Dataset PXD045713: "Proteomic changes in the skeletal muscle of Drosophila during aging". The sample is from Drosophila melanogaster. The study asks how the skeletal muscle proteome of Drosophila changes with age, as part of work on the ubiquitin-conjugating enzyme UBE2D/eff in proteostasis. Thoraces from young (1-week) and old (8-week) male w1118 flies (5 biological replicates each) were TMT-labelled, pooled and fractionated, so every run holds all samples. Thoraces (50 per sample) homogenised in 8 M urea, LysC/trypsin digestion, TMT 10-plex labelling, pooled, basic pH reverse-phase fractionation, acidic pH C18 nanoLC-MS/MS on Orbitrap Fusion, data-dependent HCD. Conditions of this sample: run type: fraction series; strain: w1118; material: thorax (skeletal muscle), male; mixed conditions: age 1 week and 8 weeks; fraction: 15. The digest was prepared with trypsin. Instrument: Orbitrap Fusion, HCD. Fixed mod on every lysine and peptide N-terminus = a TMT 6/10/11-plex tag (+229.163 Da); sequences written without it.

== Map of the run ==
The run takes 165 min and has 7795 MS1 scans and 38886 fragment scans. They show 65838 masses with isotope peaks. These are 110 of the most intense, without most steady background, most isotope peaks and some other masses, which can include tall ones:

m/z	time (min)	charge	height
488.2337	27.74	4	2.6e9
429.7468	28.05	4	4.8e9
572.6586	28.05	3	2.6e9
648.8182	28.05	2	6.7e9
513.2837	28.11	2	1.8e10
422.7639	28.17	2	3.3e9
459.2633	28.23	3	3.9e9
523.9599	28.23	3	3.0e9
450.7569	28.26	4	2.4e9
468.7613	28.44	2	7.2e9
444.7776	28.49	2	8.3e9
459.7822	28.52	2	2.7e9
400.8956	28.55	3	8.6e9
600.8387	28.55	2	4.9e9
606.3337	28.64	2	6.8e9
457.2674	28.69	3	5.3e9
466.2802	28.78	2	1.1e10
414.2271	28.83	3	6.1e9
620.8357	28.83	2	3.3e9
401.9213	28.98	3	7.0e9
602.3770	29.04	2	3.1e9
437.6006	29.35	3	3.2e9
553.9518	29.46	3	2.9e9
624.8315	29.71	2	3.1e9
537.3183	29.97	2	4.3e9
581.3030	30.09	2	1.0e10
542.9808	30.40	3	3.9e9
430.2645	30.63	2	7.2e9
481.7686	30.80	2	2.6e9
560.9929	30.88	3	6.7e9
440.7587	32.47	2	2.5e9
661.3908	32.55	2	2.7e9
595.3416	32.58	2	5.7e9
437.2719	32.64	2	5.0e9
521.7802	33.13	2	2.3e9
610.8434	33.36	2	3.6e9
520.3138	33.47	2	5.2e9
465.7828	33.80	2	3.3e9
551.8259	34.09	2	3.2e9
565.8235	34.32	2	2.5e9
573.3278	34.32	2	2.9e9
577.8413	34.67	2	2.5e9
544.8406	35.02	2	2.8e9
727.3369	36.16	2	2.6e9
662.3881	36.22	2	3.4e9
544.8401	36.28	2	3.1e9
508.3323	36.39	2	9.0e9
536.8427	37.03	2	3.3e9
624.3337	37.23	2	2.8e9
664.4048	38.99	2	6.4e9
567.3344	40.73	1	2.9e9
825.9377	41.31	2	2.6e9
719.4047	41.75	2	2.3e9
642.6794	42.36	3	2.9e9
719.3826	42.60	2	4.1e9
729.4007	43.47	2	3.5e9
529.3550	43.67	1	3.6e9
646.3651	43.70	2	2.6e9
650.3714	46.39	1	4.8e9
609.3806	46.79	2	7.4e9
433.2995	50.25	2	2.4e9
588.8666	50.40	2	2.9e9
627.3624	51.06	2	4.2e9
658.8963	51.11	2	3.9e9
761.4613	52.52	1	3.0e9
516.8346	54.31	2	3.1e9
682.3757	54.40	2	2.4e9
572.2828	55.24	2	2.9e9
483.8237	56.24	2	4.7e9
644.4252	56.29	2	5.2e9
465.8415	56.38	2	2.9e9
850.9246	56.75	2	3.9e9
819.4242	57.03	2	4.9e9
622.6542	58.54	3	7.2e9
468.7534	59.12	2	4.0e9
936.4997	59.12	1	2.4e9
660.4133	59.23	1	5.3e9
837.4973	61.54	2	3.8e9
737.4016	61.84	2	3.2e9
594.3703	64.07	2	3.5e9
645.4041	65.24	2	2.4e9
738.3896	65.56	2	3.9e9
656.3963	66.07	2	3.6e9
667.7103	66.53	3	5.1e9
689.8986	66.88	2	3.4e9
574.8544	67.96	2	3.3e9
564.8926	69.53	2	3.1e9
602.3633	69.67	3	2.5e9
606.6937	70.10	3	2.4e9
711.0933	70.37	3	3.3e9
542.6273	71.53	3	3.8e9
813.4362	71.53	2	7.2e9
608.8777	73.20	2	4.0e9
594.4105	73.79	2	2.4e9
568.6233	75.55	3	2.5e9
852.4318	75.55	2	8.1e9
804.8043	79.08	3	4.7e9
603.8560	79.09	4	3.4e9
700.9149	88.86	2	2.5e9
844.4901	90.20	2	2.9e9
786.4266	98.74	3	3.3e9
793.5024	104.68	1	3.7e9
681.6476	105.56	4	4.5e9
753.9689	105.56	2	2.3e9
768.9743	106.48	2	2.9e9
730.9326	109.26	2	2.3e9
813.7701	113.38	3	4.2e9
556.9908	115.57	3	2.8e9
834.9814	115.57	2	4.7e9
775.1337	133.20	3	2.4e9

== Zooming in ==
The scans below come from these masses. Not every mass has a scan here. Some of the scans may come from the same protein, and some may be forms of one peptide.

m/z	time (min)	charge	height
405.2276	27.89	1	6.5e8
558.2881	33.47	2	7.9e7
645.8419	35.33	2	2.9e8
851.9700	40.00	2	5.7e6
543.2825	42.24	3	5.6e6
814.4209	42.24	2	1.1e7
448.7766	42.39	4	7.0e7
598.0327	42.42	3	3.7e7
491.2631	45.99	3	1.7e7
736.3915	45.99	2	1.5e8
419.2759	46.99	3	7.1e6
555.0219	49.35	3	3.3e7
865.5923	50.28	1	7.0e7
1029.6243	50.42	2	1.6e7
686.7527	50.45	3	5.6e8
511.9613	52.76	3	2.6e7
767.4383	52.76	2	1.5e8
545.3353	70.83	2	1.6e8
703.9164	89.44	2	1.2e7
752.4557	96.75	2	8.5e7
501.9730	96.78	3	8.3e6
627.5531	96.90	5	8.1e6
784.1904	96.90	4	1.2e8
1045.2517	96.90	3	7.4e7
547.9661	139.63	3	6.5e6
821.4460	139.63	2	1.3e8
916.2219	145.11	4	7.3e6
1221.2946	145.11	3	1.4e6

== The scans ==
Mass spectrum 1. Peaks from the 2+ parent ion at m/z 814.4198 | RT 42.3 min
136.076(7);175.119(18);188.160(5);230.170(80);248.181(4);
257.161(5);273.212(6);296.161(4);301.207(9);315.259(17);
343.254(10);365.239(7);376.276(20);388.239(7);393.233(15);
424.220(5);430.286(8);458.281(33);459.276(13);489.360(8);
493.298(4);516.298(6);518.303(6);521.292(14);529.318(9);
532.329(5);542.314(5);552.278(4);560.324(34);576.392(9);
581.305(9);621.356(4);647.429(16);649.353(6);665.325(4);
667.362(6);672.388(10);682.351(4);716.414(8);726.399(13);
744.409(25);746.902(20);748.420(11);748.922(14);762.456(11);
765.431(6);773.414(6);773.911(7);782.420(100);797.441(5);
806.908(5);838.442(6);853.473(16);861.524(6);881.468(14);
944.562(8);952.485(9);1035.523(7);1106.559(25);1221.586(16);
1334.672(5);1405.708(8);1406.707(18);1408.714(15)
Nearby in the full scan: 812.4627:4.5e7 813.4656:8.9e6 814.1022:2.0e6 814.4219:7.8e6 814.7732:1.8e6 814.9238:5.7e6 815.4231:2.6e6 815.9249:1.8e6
Fragment ions: y1 +R 175.119; y5 581.305; y6 +T 682.351; y8 +GV 838.442; y9 +N 952.485; b1 +I 343.254; b2 +D 458.281; b3 +A 529.318; y2-NH3 257.161; y6-NH3 665.325; y10-CH4SO 1035.523; y11-CH4SO 1106.559; y12-CH4SO 1221.586; b5-CH4SO 726.399; a1 315.259; a2 430.286; parent-CH4SO++ 782.420; Imm-Y 136.076; intact tag 230.170
Candidate sequences:
1. IDAM(ox)NGVTGSYVR	99%
From: Phosphoglucomutase 1 (Pgm1, Q9VUY9)
Another precursor seems to contribute: ASATPSHPPTQQM(ox)VDASIK (3+), giving y1 376.276; b2 388.239; b3 459.276; y2 489.360; b4 560.324; y3 576.392; y4 647.429; b6 744.409; y5 762.456; y6 861.524; b7 881.468

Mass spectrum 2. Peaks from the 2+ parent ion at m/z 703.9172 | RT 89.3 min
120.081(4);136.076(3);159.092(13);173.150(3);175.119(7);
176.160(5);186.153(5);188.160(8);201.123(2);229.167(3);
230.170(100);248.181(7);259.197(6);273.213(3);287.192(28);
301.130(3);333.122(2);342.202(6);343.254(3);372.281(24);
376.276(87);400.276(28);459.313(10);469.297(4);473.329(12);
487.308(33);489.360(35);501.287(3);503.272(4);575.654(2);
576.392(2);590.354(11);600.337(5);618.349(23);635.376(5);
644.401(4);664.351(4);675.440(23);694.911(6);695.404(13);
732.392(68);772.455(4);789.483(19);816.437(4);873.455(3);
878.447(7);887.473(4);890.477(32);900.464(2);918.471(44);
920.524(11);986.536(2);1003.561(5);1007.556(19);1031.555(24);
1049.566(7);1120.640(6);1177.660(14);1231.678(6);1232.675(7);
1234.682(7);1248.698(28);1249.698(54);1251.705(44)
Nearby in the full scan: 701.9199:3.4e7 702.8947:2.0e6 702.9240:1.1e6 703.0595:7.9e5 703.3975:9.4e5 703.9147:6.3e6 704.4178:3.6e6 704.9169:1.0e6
Fragment ions: y1 +K 376.276; y2 +I 489.360; y3 +W 675.440; y4 +N 789.483; y5 +M 920.524; y6 +S 1007.556; y7 +L 1120.640; b1 +G 287.192; b2 +L 400.276; b3 +S 487.308; b4 +M 618.349; b5 +N 732.392; b6 +W 918.471; b7 +I 1031.555; y4-NH3 772.455; b3-H2O 469.297; b4-H2O 600.337; b6-H2O 900.464; a1 259.197; a2 372.281; a3 459.313; a4 590.354; a6 890.477; a7 1003.561; parent-H2O++ 694.911; parent-NH3++ 695.404; LS internal 201.123; NW internal 301.130; SMN internal 333.122; Imm-W 159.092; intact tag 230.170
Candidate sequences:
1. GLSMNWIK	99%
From: Mitochondrial coenzyme A transporter SLC25A42 (DPCoAC, Q9VDL7)

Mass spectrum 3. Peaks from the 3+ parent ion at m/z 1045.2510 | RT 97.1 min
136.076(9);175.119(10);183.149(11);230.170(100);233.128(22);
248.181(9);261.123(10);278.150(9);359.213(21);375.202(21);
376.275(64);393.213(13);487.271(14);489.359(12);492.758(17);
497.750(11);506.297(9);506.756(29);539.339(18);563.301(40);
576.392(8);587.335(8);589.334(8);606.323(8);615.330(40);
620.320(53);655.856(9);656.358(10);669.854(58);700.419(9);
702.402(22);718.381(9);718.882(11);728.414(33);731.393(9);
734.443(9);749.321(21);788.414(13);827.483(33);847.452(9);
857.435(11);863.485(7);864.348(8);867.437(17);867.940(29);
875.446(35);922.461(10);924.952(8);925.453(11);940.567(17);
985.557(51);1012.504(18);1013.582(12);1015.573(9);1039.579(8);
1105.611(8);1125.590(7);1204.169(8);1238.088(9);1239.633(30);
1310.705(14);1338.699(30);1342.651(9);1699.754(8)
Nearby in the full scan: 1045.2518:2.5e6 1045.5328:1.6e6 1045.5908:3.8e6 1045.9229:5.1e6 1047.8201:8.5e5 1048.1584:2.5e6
Fragment ions: y1 +K 376.275; y2 +I 489.359; y4 +NM 734.443; y5 +E 863.485; y7 +EI 1105.611; b1 +E 359.213; b2 +Q 487.271; b3 +Q 615.330; b4 +I 728.414; b5 +V 827.483; b6 +I 940.567; a3 587.335; a4 700.419; parent-NH3+++ 1039.579; intact tag 230.170
Candidate sequences:
1. EQQIVIQSSGGLSKDEIENMIK	99%
From: Heat shock 70 kDa protein cognate 5 (Hsc70-5, P29845)

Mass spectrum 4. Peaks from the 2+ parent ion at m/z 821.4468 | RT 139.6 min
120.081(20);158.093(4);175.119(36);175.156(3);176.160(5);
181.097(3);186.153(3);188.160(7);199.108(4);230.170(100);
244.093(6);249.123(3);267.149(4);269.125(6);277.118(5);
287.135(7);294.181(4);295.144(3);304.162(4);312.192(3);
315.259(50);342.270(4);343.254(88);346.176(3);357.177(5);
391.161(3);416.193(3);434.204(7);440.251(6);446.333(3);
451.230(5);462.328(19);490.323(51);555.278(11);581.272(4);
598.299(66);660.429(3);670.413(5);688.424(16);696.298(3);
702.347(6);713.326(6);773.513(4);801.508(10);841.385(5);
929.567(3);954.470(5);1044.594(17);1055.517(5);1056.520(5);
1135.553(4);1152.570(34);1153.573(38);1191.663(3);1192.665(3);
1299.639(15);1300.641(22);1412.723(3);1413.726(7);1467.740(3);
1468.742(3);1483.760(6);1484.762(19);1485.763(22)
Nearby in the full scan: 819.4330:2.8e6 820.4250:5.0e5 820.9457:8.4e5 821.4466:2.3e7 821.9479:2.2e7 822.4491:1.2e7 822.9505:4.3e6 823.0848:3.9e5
Fragment ions: y1 +R 175.119; y2 +E 304.162; y3 +F 451.230; y4 +F 598.299; y5 +D 713.326; y6 +Q 841.385; y7 +L 954.470; y8 +T 1055.517; y9 +P 1152.570; y10 +F 1299.639; b1 +L 343.254; b2 +F 490.323; b4 +PT 688.424; b5 +L 801.508; b6 +Q 929.567; b7 +D 1044.594; b8 +F 1191.663; y1-NH3 158.093; y2-NH3 287.135; y3-NH3 434.204; y4-NH3 581.272; y5-NH3 696.298; y9-NH3 1135.553; b4-H2O 670.413; a1 315.259; a2 462.328; a4 660.429; a5 773.513; PT-H2O internal 181.097; PT internal 199.108; QD internal 244.093; FE-CO internal 249.123; FF-CO internal 267.149; FE internal 277.118; PTL-H2O internal 294.181; FF internal 295.144; PTL internal 312.192; FPT internal 346.176; LQD internal 357.177; QDF internal 391.161; PTLQ internal 440.251; PTLQD internal 555.278; PTLQDF internal 702.347; Imm-F 120.081; intact tag 230.170; y8 isotope 1056.520; y9 isotope 1153.573; b8 isotope 1192.665; y10 isotope 1300.641
Candidate sequences:
1. LFPTLQDFFER	99%
From: RH02475p (Dmel\CG9394, Q9W2L6)

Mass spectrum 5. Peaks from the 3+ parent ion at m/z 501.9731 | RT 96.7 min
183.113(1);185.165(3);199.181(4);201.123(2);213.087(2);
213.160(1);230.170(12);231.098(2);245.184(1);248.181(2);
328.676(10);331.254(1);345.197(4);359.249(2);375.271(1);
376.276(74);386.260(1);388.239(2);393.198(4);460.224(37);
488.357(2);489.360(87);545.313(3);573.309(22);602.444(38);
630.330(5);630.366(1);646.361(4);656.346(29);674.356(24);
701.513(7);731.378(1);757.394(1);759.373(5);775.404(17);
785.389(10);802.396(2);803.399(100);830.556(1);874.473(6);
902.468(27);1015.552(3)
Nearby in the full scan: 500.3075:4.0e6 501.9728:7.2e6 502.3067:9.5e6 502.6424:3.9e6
Fragment ions: y1 +K 376.276; y2 +L 489.360; y2++ 245.184; y3 +L 602.444; y4 +V 701.513; y5 +E 830.556; b1 +D 345.197; b2 +D 460.224; b3 +L 573.309; b4 +T 674.356; b5 +E 803.399; b6 +V 902.468; b7 +L 1015.552; y1-NH3 359.249; b4-H2O 656.346; b5-H2O 785.389; a3 545.313; a4 646.361; a5 775.404; a6 874.473; VL-CO internal 185.165; TE-H2O internal 213.087; VL internal 213.160; TE internal 231.098; intact tag 230.170
Candidate sequences:
1. DDLTEVLLK	99%
From: RH02475p (Dmel\CG9394, Q9W2L6)

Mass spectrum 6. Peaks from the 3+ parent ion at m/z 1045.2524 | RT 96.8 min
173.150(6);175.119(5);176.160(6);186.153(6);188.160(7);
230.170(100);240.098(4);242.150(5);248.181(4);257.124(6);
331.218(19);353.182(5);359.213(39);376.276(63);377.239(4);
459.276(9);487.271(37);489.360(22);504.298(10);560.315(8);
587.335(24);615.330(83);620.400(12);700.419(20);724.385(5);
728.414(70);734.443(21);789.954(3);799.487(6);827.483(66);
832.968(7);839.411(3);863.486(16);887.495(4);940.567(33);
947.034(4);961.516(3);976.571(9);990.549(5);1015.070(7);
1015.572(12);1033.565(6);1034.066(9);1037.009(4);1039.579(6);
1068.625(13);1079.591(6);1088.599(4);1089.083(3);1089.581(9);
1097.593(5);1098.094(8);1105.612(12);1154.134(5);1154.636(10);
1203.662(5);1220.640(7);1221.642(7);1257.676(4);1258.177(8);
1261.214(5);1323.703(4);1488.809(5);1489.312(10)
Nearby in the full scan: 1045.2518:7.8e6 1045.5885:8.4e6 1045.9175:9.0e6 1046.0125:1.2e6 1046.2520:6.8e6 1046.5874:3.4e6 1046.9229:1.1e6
Same precursor as scan 3 and at about the same time. Shared peaks include that scan's b4, b5, b6, y1, y2, y4, y5 and y7.
Fragment ions: y1 +K 376.276; y2 +I 489.360; y3 +M 620.400; y4 +N 734.443; y5 +E 863.486; y6 +I 976.571; y7 +E 1105.612; y8 +D 1220.640; y10++ +SK 832.968; y15++ 1033.565; y16++ +Q 1097.593; y17++ +I 1154.134; y18++ +V 1203.662; b1 +E 359.213; b2 +Q 487.271; b3 +Q 615.330; b4 +I 728.414; b5 +V 827.483; b6 +I 940.567; b7 +Q 1068.625; b15++ 1015.070; b16++ +E 1079.591; b19++ +IEN 1257.676; y16-NH3++ 1089.083; a1 331.218; a2 459.276; a3 587.335; a4 700.419; a5 799.487; parent-NH3+++ 1039.579; QI internal 242.150; QQ internal 257.124; intact tag 230.170; b15++ isotope 1015.572; y15++ isotope 1034.066; y16-NH3++ isotope 1089.581; y16++ isotope 1098.094; y17++ isotope 1154.636; y8 isotope 1221.642; b19++ isotope 1258.177
Candidate sequences:
1. EQQIVIQSSGGLSKDEIENMIK	99%
From: Heat shock 70 kDa protein cognate 5 (Hsc70-5, P29845)

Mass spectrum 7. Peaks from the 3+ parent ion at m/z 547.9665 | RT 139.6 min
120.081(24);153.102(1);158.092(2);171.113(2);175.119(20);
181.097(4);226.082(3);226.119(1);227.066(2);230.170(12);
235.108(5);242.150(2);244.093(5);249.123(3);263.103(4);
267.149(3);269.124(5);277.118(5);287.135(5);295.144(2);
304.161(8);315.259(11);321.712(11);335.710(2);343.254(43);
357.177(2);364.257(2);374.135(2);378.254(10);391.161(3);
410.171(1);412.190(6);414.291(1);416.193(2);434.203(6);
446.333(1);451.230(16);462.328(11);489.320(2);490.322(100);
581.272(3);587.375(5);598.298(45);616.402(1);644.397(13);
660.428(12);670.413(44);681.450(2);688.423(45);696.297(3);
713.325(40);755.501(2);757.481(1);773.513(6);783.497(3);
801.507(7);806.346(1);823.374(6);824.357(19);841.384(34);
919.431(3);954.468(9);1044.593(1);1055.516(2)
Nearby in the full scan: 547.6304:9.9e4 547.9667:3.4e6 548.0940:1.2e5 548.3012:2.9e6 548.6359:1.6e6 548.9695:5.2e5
The same neutral mass as scan 4, in a different charge state and at about the same time. The peaks in common include scan 4's y1, y2, y3, y4, y5, y6, y7 and y8.
Fragment ions: y1 +R 175.119; y2 +E 304.161; y3 +F 451.230; y3++ 226.119; y4 +F 598.298; y5 +D 713.325; y6 +Q 841.384; y7 +L 954.468; y8 +T 1055.516; b1 +L 343.254; b2 +F 490.322; b3 +P 587.375; b4 +T 688.423; b5 +L 801.507; b7 +QD 1044.593; y1-NH3 158.092; y2-NH3 287.135; y3-NH3 434.203; y4-NH3 581.272; y5-NH3 696.297; y6-H2O 823.374; y6-NH3 824.357; y6-H2O++ 412.190; b4-H2O 670.413; b5-H2O 783.497; a1 315.259; a2 462.328; a4 660.428; a5 773.513; DF-CO internal 235.108; LQ internal 242.150; QD internal 244.093; FE-CO internal 249.123; DF internal 263.103; FF-CO internal 267.149; FE internal 277.118; FF internal 295.144; LQD internal 357.177; QDF internal 391.161; DFF internal 410.171; Imm-F 120.081; intact tag 230.170
Candidate sequences:
1. LFPTLQDFFER	99%
From: RH02475p (Dmel\CG9394, Q9W2L6)

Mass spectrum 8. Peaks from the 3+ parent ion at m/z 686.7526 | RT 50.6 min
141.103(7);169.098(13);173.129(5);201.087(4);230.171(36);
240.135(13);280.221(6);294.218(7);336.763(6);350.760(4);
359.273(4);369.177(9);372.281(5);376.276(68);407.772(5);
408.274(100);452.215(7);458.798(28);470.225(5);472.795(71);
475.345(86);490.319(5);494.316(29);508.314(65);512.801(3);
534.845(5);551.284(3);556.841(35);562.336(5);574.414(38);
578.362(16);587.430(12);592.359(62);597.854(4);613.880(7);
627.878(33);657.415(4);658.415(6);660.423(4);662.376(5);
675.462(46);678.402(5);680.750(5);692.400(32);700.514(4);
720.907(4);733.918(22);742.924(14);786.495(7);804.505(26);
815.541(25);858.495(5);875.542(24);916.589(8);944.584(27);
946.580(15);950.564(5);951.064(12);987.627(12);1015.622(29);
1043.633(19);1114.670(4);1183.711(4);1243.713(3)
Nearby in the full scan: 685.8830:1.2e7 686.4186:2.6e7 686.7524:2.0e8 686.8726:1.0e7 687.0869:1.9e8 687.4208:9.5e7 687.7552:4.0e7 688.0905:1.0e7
Fragment ions: y1 +K 376.276; y2 +V 475.345; y3 +V 574.414; y4 +T 675.462; y5 +E 804.505; y6 +A 875.542; y7 +A 946.580; y8 +P 1043.633; y9 +A 1114.670; y10 +E 1243.713; b1 +K 587.430; b1++ 294.218; b2 +I 700.514; b2++ 350.760; b3 +D 815.541; b3++ 408.274; b4 +E 944.584; b4++ 472.795; b5 +A 1015.622; b5++ 508.314; b6++ +P 556.841; b7 +A 1183.711; b7++ 592.359; b8++ +A 627.878; b9++ +E 692.400; b10++ +T 742.924; y5-H2O 786.495; b10-H2O++ 733.918; a4 916.589; a5 987.627; parent-H2O+++ 680.750; AP-CO internal 141.103; AP internal 169.098; EA internal 201.087; APA internal 240.135; EAPA internal 369.177; PAAET internal 470.225; intact tag 230.171
Candidate sequences:
1. KIDEAPAAETVVK	99%
From: Protein bangles and beads (bnb, P29746)

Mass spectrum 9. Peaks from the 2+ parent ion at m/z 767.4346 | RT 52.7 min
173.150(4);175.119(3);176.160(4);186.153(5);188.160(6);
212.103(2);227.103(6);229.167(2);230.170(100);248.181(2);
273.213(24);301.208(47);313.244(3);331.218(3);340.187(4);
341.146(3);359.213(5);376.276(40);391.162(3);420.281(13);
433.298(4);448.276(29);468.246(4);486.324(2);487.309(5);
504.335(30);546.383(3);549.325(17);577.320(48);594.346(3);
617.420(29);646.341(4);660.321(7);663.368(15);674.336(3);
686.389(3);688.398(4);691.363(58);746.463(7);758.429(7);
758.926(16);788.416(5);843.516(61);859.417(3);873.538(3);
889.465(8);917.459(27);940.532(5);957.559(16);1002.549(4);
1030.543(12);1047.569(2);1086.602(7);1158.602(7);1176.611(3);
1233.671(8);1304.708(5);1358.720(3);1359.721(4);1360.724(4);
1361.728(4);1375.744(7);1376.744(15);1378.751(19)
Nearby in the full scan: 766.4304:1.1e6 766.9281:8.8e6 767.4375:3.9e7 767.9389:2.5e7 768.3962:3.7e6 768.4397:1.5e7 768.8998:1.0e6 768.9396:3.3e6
Fragment ions: y1 +K 376.276; y2 +Q 504.335; y3 +L 617.420; y4 +E 746.463; y5 +P 843.516; y6 +N 957.559; y7 +E 1086.602; y8 +F 1233.671; b1 +A 301.208; b2 +F 448.276; b3 +E 577.320; b4 +N 691.363; b5 +P 788.416; b6 +E 917.459; b7 +L 1030.543; b8 +Q 1158.602; y2-H2O 486.324; y2-NH3 487.309; y6-NH3 940.532; b4-NH3 674.336; a1 273.213; a2 420.281; a3 549.325; a4 663.368; a6 889.465; a7 1002.549; parent-H2O++ 758.429; parent-NH3++ 758.926; NP internal 212.103; PE internal 227.103; PEL internal 340.187; ENP internal 341.146; FEN internal 391.162; PELQ internal 468.246; intact tag 230.170
Candidate sequences:
1. AFENPELQK	99%
From: Tyrosine--tRNA ligase (TyrRS, Q9VV60)
Another precursor seems to contribute: EWDAQQLGK (2+), giving y2 433.298; y3 546.383; b3 660.321; b5 859.417; y6 873.538

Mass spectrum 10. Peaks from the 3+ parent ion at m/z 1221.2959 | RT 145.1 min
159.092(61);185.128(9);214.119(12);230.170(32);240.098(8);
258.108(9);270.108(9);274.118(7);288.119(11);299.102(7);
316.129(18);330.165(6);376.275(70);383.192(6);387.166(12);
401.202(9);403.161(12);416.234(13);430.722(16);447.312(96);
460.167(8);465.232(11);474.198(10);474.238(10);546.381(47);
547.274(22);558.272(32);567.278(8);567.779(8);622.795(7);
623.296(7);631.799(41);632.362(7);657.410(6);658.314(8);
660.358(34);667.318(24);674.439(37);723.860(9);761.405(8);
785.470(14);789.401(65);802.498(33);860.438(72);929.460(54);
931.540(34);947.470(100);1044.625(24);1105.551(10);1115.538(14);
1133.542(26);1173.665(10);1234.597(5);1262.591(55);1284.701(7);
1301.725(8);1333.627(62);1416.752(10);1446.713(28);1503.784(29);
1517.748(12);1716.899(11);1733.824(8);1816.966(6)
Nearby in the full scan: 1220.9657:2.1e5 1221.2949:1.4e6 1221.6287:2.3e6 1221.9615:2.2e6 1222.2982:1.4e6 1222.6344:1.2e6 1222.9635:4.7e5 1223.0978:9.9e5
Fragment ions: y1 +K 376.275; y2 +A 447.312; y3 +V 546.381; y4 +Q 674.439; y5 +Q 802.498; y6 +E 931.540; y7 +L 1044.625; y8 +E 1173.665; y9 +Q 1301.725; y10 +D 1416.752; y11 +S 1503.784; y13 +NV 1716.899; b2 +GE 416.234; b3 +M 547.274; b4 +L 660.358; b5 +E 789.401; b6 +A 860.438; b7 +S 947.470; b8 +W 1133.542; b9 +E 1262.591; b10 +A 1333.627; b11 +I 1446.713; b12 +A 1517.748; b14 +TD 1733.824; y4-NH3 657.410; y5-NH3 785.470; y9-NH3 1284.701; b7-H2O 929.460; b8-H2O 1115.538; a4 632.362; a5 761.405; a8 1105.551; a9 1234.597; AI internal 185.128; VN internal 214.119; QE-H2O internal 240.098; QE internal 258.108; EAS-H2O internal 270.108; SW internal 274.118; EAS internal 288.119; WE internal 316.129; TDL internal 330.165; WEA internal 387.166; LEAS internal 401.202; SWE internal 403.161; SDQE internal 460.167; EASW internal 474.198; Imm-W 159.092; intact tag 230.170
Candidate sequences:
1. GEMLEASWEAIATDLVNVSDQELEQQVAK	99%
From: Phosphoacetylglucosamine mutase (nst, Q9VTZ4)

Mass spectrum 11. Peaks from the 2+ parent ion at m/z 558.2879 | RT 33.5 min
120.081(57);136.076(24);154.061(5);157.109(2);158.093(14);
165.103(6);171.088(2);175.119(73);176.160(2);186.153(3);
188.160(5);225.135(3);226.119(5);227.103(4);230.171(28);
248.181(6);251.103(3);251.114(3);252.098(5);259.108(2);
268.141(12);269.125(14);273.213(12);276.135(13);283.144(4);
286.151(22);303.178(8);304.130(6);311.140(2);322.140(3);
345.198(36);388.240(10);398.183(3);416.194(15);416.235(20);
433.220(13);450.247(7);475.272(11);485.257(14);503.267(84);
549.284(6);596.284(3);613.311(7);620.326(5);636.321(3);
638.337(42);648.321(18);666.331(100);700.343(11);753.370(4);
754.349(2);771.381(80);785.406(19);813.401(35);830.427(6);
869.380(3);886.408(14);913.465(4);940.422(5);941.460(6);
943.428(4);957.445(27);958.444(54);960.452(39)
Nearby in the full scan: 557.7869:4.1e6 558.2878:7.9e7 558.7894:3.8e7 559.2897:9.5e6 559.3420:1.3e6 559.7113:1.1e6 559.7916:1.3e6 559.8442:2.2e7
Fragment ions: y1 +R 175.119; y2 +Q 303.178; y3 +F 450.247; y4 +Y 613.311; y5 +S 700.343; y6 +A 771.381; b1 +D 345.198; b2 +A 416.235; b3 +S 503.267; b4 +Y 666.331; b5 +F 813.401; b6 +Q 941.460; y1-H2O 157.109; y1-NH3 158.093; y2-NH3 286.151; y3-NH3 433.220; y4-NH3 596.284; y6-H2O 753.370; y6-NH3 754.349; b3-H2O 485.257; b4-H2O 648.321; a2 388.240; a3 475.272; a4 638.337; a5 785.406; a6 913.465; parent-H2O++ 549.284; SY internal 251.103; FQ internal 276.135; YF-CO internal 283.144; ASY-H2O internal 304.130; YF internal 311.140; ASY internal 322.140; Imm-F 120.081; Imm-Y 136.076; intact tag 230.171
Candidate sequences:
1. DASYFQR	99%
From: GEO05642p1 (wrm1, Q9VS49)

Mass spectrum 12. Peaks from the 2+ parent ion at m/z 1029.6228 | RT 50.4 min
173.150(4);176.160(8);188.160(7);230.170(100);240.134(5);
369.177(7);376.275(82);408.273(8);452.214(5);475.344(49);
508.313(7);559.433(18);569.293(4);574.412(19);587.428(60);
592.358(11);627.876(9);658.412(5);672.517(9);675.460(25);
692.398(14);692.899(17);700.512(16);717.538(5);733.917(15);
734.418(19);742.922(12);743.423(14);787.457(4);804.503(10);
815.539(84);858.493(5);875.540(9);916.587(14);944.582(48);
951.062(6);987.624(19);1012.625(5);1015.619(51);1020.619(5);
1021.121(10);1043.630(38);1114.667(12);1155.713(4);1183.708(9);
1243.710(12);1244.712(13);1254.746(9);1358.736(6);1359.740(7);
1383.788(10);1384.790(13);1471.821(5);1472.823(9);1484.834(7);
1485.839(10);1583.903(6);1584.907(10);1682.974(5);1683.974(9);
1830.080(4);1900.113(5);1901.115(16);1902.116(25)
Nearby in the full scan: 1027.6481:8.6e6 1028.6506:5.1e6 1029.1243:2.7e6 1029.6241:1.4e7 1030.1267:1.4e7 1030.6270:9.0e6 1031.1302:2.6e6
The same neutral mass as scan 8, at another charge and at about the same time. The peaks in common include scan 8's y2, y3, y4, y5, y6, y8, y9 and y10.
Fragment ions: y1 +K 376.275; y2 +V 475.344; y3 +V 574.412; y4 +T 675.460; y5 +E 804.503; y6 +A 875.540; y8 +PA 1043.630; y9 +A 1114.667; y10 +E 1243.710; y11 +D 1358.736; y12 +I 1471.821; b1 +K 587.428; b2 +I 700.512; b3 +D 815.539; b4 +E 944.582; b5 +A 1015.619; b7 +PA 1183.708; b7++ 592.358; b8 +A 1254.746; b8++ 627.876; b9 +E 1383.788; b9++ 692.398; b10 +T 1484.834; b10++ 742.922; b11 +V 1583.903; b12 +V 1682.974; b10-H2O++ 733.917; a1 559.433; a2 672.517; a4 916.587; a5 987.624; a7 1155.713; parent-H2O++ 1020.619; APA internal 240.134; EAPA internal 369.177; PAAETV internal 569.293; intact tag 230.170; b9++ isotope 692.899; b10-H2O++ isotope 734.418; b10++ isotope 743.423; parent-H2O++ isotope 1021.121; y10 isotope 1244.712; y11 isotope 1359.740; b9 isotope 1384.790; y12 isotope 1472.823; b10 isotope 1485.839; b11 isotope 1584.907; b12 isotope 1683.974
Candidate sequences:
1. KIDEAPAAETVVK	99%
From: Protein bangles and beads (bnb, P29746)

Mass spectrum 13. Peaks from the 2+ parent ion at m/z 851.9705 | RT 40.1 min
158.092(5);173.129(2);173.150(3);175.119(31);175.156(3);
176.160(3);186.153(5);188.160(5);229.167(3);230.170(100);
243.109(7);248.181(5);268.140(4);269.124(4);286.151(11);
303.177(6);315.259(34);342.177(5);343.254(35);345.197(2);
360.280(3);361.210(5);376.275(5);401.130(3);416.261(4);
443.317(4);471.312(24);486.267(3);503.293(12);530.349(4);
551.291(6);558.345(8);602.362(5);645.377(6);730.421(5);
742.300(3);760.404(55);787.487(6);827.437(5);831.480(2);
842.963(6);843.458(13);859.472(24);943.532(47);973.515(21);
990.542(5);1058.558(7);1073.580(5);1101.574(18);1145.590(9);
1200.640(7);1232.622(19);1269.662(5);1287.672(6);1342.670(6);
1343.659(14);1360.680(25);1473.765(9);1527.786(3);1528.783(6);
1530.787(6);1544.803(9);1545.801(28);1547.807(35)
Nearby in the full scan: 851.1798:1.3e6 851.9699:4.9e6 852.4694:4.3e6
Fragment ions: y1 +R 175.119; y2 +Q 303.177; y3 +I 416.261; y4 +S 503.293; y5 +V 602.362; y6 +Q 730.421; y8 +VN 943.532; y9 +D 1058.558; y10 +S 1145.590; y11 +S 1232.622; y12 +Q 1360.680; b1 +I 343.254; b2 +Q 471.312; b3 +S 558.345; b4 +S 645.377; b5 +D 760.404; b6 +V 859.472; b7 +N 973.515; b8 +Q 1101.574; b9 +V 1200.640; b10 +S 1287.672; y1-NH3 158.092; y2-NH3 286.151; y4-NH3 486.267; y7-NH3 827.437; y12-H2O 1342.670; y12-NH3 1343.659; b10-H2O 1269.662; a1 315.259; a2 443.317; a3 530.349; a6 831.480; a8 1073.580; parent-H2O++ 842.963; parent-NH3++ 843.458; NQ internal 243.109; VNQ internal 342.177; intact tag 230.170
Candidate sequences:
1. IQSSDVNQVSIQR	99%
From: Kin of rumpel, isoform C (kumpel, Q9VBK2)

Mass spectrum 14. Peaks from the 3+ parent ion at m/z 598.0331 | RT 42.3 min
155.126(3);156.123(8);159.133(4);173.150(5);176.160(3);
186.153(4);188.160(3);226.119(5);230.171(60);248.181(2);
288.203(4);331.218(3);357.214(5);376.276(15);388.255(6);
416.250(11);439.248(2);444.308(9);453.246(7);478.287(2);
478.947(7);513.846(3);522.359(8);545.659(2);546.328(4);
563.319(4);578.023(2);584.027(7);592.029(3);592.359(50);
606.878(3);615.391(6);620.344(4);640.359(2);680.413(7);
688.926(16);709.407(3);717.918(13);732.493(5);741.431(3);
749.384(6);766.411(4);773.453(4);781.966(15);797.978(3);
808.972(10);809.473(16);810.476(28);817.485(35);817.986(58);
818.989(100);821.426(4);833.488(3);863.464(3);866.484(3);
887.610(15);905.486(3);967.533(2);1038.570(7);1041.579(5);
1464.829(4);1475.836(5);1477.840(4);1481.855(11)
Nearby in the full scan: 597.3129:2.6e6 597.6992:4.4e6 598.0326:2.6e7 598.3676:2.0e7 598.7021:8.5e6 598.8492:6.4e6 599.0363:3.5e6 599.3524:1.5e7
Fragment ions: y1 +K 376.276; y4 +PGK 887.610; y4++ 444.308; y5++ +R 522.359; y7++ +GE 615.391; y8++ +F 688.926; b1 +W 416.250; b2 +F 563.319; b3 +G 620.344; b4 +E 749.384; b5 +R 905.486; b5++ 453.246; y5-NH3++ 513.846; y7-NH3++ 606.878; y8-NH3++ 680.413; a1 388.255; parent-H2O+++ 592.029; parent-NH3+++ 592.359; intact tag 230.171
Candidate sequences:
1. WFGERPGKK	99%
From: Troponin T, skeletal muscle (up, P19351)

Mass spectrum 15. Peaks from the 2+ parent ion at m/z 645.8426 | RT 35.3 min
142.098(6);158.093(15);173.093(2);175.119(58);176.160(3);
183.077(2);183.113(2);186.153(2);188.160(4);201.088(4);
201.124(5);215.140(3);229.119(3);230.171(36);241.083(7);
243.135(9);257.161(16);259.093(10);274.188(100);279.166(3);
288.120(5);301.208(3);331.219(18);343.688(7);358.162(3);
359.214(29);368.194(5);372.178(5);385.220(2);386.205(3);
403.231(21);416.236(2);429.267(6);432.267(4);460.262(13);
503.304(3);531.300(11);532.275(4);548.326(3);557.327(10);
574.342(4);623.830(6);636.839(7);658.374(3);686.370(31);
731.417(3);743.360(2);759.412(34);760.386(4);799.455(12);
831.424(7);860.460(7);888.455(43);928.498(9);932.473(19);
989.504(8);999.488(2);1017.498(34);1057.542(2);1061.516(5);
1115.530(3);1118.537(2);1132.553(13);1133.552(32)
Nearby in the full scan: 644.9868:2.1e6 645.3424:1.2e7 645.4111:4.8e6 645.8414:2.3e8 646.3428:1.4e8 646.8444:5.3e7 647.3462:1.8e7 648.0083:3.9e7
Fragment ions: y1 +R 175.119; y2 +V 274.188; y3 +E 403.231; y4 +E 532.275; y6 +DL 760.386; y7 +A 831.424; y8 +T 932.473; b1 +E 359.214; b2 +T 460.262; b3 +A 531.300; b5 +DL 759.412; b6 +E 888.455; b7 +E 1017.498; y1-NH3 158.093; y2-NH3 257.161; y3-H2O 385.220; y3-NH3 386.205; y6-NH3 743.360; b7-H2O 999.488; a1 331.219; a2 432.267; a3 503.304; a5 731.417; a6 860.460; a7 989.504; parent-H2O++ 636.839; TA internal 173.093; DL-CO internal 201.124; LE-CO internal 215.140; DL internal 229.119; EE-H2O internal 241.083; LE internal 243.135; EE internal 259.093; TAD internal 288.120; DLE internal 358.162; LEE internal 372.178; intact tag 230.171
Candidate sequences:
1. ETADLEEVR	99%
From: Heat shock 70 kDa protein cognate 5 (Hsc70-5, P29845)

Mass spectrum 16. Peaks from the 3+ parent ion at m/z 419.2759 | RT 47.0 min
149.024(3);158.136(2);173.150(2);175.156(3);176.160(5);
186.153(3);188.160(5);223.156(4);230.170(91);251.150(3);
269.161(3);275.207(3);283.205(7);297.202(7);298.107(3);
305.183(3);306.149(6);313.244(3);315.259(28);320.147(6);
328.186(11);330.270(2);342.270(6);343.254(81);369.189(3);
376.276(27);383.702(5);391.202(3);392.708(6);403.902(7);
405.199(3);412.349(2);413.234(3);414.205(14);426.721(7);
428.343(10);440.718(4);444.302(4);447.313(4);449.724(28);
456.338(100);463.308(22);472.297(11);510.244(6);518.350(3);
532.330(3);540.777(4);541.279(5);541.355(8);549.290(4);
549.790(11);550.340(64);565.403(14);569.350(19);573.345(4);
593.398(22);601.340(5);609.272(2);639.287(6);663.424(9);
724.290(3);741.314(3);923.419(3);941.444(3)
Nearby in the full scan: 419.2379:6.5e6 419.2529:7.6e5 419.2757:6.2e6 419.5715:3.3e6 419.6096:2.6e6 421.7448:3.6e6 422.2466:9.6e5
Fragment ions: y1 +K 376.276; y2 +S 463.308; y3 +S 550.340; y4 +I 663.424; b1 +I 343.254; b2 +L 456.338; b3 +H 593.398; b3++ 297.202; y2-H2O++ 223.156; y3-H2O 532.330; a1 315.259; a2 428.343; a3 565.403; LH internal 251.150; intact tag 230.170
Candidate sequences:
1. ILHISSK	98%
From: Tetratricopeptide repeat protein 19 homolog, mitochondrial (Ttc19, Q8SYD0)

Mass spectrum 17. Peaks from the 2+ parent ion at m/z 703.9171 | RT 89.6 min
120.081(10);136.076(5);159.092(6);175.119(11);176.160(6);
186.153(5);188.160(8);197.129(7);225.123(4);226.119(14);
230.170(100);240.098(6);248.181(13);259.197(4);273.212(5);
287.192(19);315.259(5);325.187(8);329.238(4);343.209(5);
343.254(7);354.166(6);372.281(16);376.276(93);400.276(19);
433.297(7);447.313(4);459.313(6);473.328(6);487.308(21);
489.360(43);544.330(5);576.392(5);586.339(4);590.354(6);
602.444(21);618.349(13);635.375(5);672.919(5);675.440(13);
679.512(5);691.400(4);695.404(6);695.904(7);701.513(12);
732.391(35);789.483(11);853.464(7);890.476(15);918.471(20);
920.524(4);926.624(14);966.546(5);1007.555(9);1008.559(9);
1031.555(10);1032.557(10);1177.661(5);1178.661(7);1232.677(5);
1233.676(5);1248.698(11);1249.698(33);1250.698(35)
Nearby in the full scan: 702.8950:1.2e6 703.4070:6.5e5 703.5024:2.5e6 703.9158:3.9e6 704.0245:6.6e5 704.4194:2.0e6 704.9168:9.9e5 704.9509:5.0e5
The same precursor as scan 2 and at about the same time. Shared peaks include that scan's b6, b7, y1, y2, y3, y4, y5 and y6.
Fragment ions: y1 +K 376.276; y2 +I 489.360; y3 +W 675.440; y4 +N 789.483; y5 +M 920.524; y6 +S 1007.555; b1 +G 287.192; b2 +L 400.276; b3 +S 487.308; b4 +M 618.349; b5 +N 732.391; b6 +W 918.471; b7 +I 1031.555; a1 259.197; a2 372.281; a3 459.313; a4 590.354; a6 890.476; parent-NH3++ 695.404; Imm-W 159.092; intact tag 230.170; parent-NH3++ isotope 695.904; y6 isotope 1008.559; b7 isotope 1032.557
Candidate sequences:
1. GLSMNWIK	99%
From: Mitochondrial coenzyme A transporter SLC25A42 (DPCoAC, Q9VDL7)

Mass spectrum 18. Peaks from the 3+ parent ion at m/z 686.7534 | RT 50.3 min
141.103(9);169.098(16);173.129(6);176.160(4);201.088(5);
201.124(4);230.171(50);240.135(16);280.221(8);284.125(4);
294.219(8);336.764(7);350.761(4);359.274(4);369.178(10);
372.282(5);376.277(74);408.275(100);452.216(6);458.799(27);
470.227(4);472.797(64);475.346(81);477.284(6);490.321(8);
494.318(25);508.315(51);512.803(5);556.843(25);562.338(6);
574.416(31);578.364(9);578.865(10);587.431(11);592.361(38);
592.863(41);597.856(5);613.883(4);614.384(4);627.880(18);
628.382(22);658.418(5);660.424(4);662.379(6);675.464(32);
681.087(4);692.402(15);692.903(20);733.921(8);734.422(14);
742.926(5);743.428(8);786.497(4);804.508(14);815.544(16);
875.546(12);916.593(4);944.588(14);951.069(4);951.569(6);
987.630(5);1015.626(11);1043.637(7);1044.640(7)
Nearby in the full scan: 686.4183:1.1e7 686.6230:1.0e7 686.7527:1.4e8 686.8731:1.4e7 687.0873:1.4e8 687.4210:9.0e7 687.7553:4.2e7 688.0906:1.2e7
Same precursor as scan 8 and at about the same time. Recurring here: that scan's b10++, y1, y2, y3, y4, y5, y6 and y8.
Fragment ions: y1 +K 376.277; y2 +V 475.346; y3 +V 574.416; y4 +T 675.464; y5 +E 804.508; y6 +A 875.546; y8 +PA 1043.637; b1 +K 587.431; b1++ 294.219; b2++ +I 350.761; b3 +D 815.544; b3++ 408.275; b4 +E 944.588; b4++ 472.797; b5 +A 1015.626; b5++ 508.315; b6++ +P 556.843; b7++ +A 592.361; b8++ +A 627.880; b9++ +E 692.402; b10++ +T 742.926; y5-H2O 786.497; b10-H2O++ 733.921; a4 916.593; a5 987.630; parent-NH3+++ 681.087; AP-CO internal 141.103; AP internal 169.098; TV-CO internal 173.129; EA internal 201.088; TV internal 201.124; APA internal 240.135; EAPA internal 369.178; PAAET internal 470.227; intact tag 230.171; b7++ isotope 592.863; b8++ isotope 628.382; b9++ isotope 692.903; b10-H2O++ isotope 734.422; y8 isotope 1044.640
Candidate sequences:
1. KIDEAPAAETVVK	99%
From: Protein bangles and beads (bnb, P29746)

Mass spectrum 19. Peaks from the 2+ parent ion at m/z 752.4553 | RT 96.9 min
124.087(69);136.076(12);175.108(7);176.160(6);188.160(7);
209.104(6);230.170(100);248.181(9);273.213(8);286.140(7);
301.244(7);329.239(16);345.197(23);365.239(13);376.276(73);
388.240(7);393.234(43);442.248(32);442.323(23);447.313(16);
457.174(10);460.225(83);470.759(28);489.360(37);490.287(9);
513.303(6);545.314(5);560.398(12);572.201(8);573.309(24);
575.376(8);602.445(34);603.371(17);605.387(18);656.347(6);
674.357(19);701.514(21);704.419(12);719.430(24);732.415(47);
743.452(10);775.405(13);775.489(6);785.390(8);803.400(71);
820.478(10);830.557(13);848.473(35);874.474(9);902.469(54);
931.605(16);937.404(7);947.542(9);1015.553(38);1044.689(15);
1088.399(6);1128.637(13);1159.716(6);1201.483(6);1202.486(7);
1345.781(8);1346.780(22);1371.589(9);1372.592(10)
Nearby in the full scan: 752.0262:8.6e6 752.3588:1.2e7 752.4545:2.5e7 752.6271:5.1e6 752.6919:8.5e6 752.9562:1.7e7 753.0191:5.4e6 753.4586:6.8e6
Same neutral mass as scan 5, in a different charge state and at about the same time. Recurring here: that scan's b5, b6, b7, y1, y2, y3, y4 and y5.
Fragment ions: y1 +K 376.276; y2 +L 489.360; y3 +L 602.445; y4 +V 701.514; y5 +E 830.557; y6 +T 931.605; y7 +L 1044.689; y8 +D 1159.716; b1 +D 345.197; b2 +D 460.225; b3 +L 573.309; b4 +T 674.357; b5 +E 803.400; b6 +V 902.469; b7 +L 1015.553; b8 +L 1128.637; b4-H2O 656.347; b5-H2O 785.390; a3 545.314; a5 775.405; a6 874.474; parent-H2O++ 743.452; intact tag 230.170
Candidate sequences:
1. DDLTEVLLK	99%
From: RH02475p (Dmel\CG9394, Q9W2L6)

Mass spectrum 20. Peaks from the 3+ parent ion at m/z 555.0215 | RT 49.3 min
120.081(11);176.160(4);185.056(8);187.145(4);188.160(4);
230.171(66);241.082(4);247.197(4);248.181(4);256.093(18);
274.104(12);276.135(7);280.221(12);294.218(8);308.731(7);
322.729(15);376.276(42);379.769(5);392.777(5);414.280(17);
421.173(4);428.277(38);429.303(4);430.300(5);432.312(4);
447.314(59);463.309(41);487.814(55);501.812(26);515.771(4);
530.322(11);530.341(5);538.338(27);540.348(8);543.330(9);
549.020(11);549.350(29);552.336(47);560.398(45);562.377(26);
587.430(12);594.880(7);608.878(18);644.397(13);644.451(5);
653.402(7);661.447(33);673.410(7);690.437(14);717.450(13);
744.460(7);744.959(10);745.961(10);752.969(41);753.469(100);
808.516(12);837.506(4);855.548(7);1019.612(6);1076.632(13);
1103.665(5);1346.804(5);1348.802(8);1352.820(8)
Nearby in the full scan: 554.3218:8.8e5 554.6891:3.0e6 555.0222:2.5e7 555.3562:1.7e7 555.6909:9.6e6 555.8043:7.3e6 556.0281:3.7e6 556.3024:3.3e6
Fragment ions: y1 +K 376.276; y2 +A 447.314; y3 +I 560.398; y4 +T 661.447; y5 +F 808.516; y7 +PN 1019.612; y8 +G 1076.632; b1 +K 587.430; b1++ 294.218; b2 +G 644.451; b2++ 322.729; b4 +PN 855.548; b4++ 428.277; b5++ +F 501.812; b6 +T 1103.665; b6++ 552.336; b7++ +I 608.878; b8++ +A 644.397; y2-H2O 429.303; b6-H2O++ 543.330; parent-H2O+++ 549.020; parent-NH3+++ 549.350; Imm-F 120.081; intact tag 230.171
Candidate sequences:
1. KGPNFTIAK	99%
From: Troponin T, skeletal muscle (up, P19351)

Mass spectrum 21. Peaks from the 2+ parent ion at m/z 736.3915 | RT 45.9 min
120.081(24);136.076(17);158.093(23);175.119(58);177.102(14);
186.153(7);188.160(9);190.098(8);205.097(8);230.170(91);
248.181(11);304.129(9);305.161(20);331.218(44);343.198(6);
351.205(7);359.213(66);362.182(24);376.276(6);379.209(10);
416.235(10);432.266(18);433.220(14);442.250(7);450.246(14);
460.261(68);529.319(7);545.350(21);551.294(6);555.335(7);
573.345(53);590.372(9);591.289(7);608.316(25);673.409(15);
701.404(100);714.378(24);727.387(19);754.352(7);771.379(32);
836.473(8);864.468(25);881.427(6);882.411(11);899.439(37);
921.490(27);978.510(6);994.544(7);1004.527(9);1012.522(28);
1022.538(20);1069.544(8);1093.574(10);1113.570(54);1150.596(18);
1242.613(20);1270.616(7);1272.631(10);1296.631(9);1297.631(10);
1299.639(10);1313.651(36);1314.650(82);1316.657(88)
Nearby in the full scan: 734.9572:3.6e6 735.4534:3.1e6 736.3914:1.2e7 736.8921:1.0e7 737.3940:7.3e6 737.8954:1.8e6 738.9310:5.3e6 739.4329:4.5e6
Fragment ions: y1 +R 175.119; y3 +GF 379.209; y4 +A 450.246; y5 +T 551.294; y6 +G 608.316; y7 +Y 771.379; y8 +Q 899.439; y9 +I 1012.522; y10 +T 1113.570; b1 +E 359.213; b2 +T 460.261; b3 +I 573.345; b4 +Q 701.404; b5 +Y 864.468; b6 +G 921.490; b7 +T 1022.538; b8 +A 1093.574; b9 +G 1150.596; y1-NH3 158.093; y2-NH3 305.161; y3-NH3 362.182; y4-NH3 433.220; y6-NH3 591.289; y7-NH3 754.352; y8-H2O 881.427; y8-NH3 882.411; b2-H2O 442.250; b3-H2O 555.335; b7-H2O 1004.527; a1 331.218; a2 432.266; a3 545.350; a4 673.409; a5 836.473; a7 994.544; parent-H2O++ 727.387; GF-CO internal 177.102; GF internal 205.097; TIQ internal 343.198; Imm-F 120.081; Imm-Y 136.076; intact tag 230.170
Candidate sequences:
1. ETIQYGTAGFR	99%
From: Phosphoacetylglucosamine mutase (nst, Q9VTZ4)

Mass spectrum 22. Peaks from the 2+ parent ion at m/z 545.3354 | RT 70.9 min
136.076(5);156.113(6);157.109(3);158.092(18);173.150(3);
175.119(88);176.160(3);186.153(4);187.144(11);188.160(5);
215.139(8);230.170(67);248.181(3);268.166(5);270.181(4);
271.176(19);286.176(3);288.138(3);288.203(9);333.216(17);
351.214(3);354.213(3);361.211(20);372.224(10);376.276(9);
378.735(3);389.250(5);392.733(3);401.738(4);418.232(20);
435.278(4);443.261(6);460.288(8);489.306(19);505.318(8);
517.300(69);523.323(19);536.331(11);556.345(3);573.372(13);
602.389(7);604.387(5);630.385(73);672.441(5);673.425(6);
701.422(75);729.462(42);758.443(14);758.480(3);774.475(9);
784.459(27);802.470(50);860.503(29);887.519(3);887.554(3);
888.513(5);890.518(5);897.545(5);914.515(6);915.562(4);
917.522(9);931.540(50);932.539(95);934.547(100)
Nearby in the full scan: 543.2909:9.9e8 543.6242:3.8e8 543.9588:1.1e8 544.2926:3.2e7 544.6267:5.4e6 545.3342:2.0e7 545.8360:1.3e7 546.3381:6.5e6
Fragment ions: y1 +R 175.119; y2 +L 288.203; y3 +T 389.250; y4 +A 460.288; y5 +L 573.372; y6 +V 672.441; y7 +G 729.462; b1 +M 361.211; b2 +G 418.232; b3 +V 517.300; b4 +L 630.385; b5 +A 701.422; b6 +T 802.470; b7 +L 915.562; y1-H2O 157.109; y1-NH3 158.092; y2-NH3 271.176; y3-NH3 372.224; y4-NH3 443.261; y5-NH3 556.345; b6-H2O 784.459; b7-H2O 897.545; a1 333.216; a3 489.306; a4 602.389; a5 673.425; a6 774.475; a7 887.554; parent-H2O++ 536.331; TL-CO internal 187.144; TL internal 215.139; LAT-H2O internal 268.166; GVL internal 270.181; LAT internal 286.176; intact tag 230.170
Candidate sequences:
1. MGVLATLR	99%
From: Phosphoacetylglucosamine mutase (nst, Q9VTZ4)

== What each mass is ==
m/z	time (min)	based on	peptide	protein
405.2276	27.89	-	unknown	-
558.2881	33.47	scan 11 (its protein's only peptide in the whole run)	DASYFQR	wrm1 (rests on one peptide)
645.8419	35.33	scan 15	ETADLEEVR	Hsc70-5
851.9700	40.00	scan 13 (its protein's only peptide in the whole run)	IQSSDVNQVSIQR	kumpel (rests on one peptide)
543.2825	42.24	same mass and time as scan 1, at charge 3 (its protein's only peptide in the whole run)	IDAM(ox)NGVTGSYVR	Pgm1 (rests on one peptide)
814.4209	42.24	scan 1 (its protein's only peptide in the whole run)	IDAM(ox)NGVTGSYVR	Pgm1 (rests on one peptide)
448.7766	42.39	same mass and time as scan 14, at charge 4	WFGERPGKK	up
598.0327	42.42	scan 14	WFGERPGKK	up
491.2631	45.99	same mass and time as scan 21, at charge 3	ETIQYGTAGFR	nst
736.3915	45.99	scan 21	ETIQYGTAGFR	nst
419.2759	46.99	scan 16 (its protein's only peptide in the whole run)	ILHISSK	Ttc19 (rests on one peptide)
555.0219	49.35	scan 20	KGPNFTIAK	up
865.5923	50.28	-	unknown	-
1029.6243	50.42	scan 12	KIDEAPAAETVVK	bnb
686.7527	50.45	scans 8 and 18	KIDEAPAAETVVK	bnb
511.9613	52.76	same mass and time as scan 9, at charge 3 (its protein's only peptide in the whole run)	AFENPELQK	TyrRS (rests on one peptide)
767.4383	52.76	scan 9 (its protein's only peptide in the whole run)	AFENPELQK	TyrRS (rests on one peptide)
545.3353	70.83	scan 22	MGVLATLR	nst
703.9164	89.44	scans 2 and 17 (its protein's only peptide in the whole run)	GLSMNWIK	DPCoAC (rests on one peptide)
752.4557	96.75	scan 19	DDLTEVLLK	RH02475p (Q9W2L6)
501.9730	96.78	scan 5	DDLTEVLLK	RH02475p (Q9W2L6)
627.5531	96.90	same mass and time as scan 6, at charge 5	EQQIVIQSSGGLSKDEIENMIK	Hsc70-5
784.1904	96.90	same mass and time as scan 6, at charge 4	EQQIVIQSSGGLSKDEIENMIK	Hsc70-5
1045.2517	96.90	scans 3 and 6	EQQIVIQSSGGLSKDEIENMIK	Hsc70-5
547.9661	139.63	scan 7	LFPTLQDFFER	RH02475p (Q9W2L6)
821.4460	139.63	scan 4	LFPTLQDFFER	RH02475p (Q9W2L6)
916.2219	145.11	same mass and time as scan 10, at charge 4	GEMLEASWEAIATDLVNVSDQELEQQVAK	nst
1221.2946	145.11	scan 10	GEMLEASWEAIATDLVNVSDQELEQQVAK	nst

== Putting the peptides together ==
- Scans 3, 6 and 15: 2 peptides of Heat shock 70 kDa protein cognate 5 (Hsc70-5, P29845). These scans cover residues 542-563 and 626-634 of its 686 residues.
- Scans 4, 5, 7 and 19: 2 peptides of RH02475p (Dmel\CG9394, Q9W2L6). These scans cover residues 417-425 and 461-471 of its 679 residues.
- Scans 10, 21 and 22: 3 peptides of Phosphoacetylglucosamine mutase (nst, Q9VTZ4). These scans cover residues 22-32, 45-52 and 84-112 of its 549 residues.
- Scans 14 and 20: 2 peptides of Troponin T, skeletal muscle (up, P19351). These scans cover residues 142-150 and 318-326 of its 397 residues.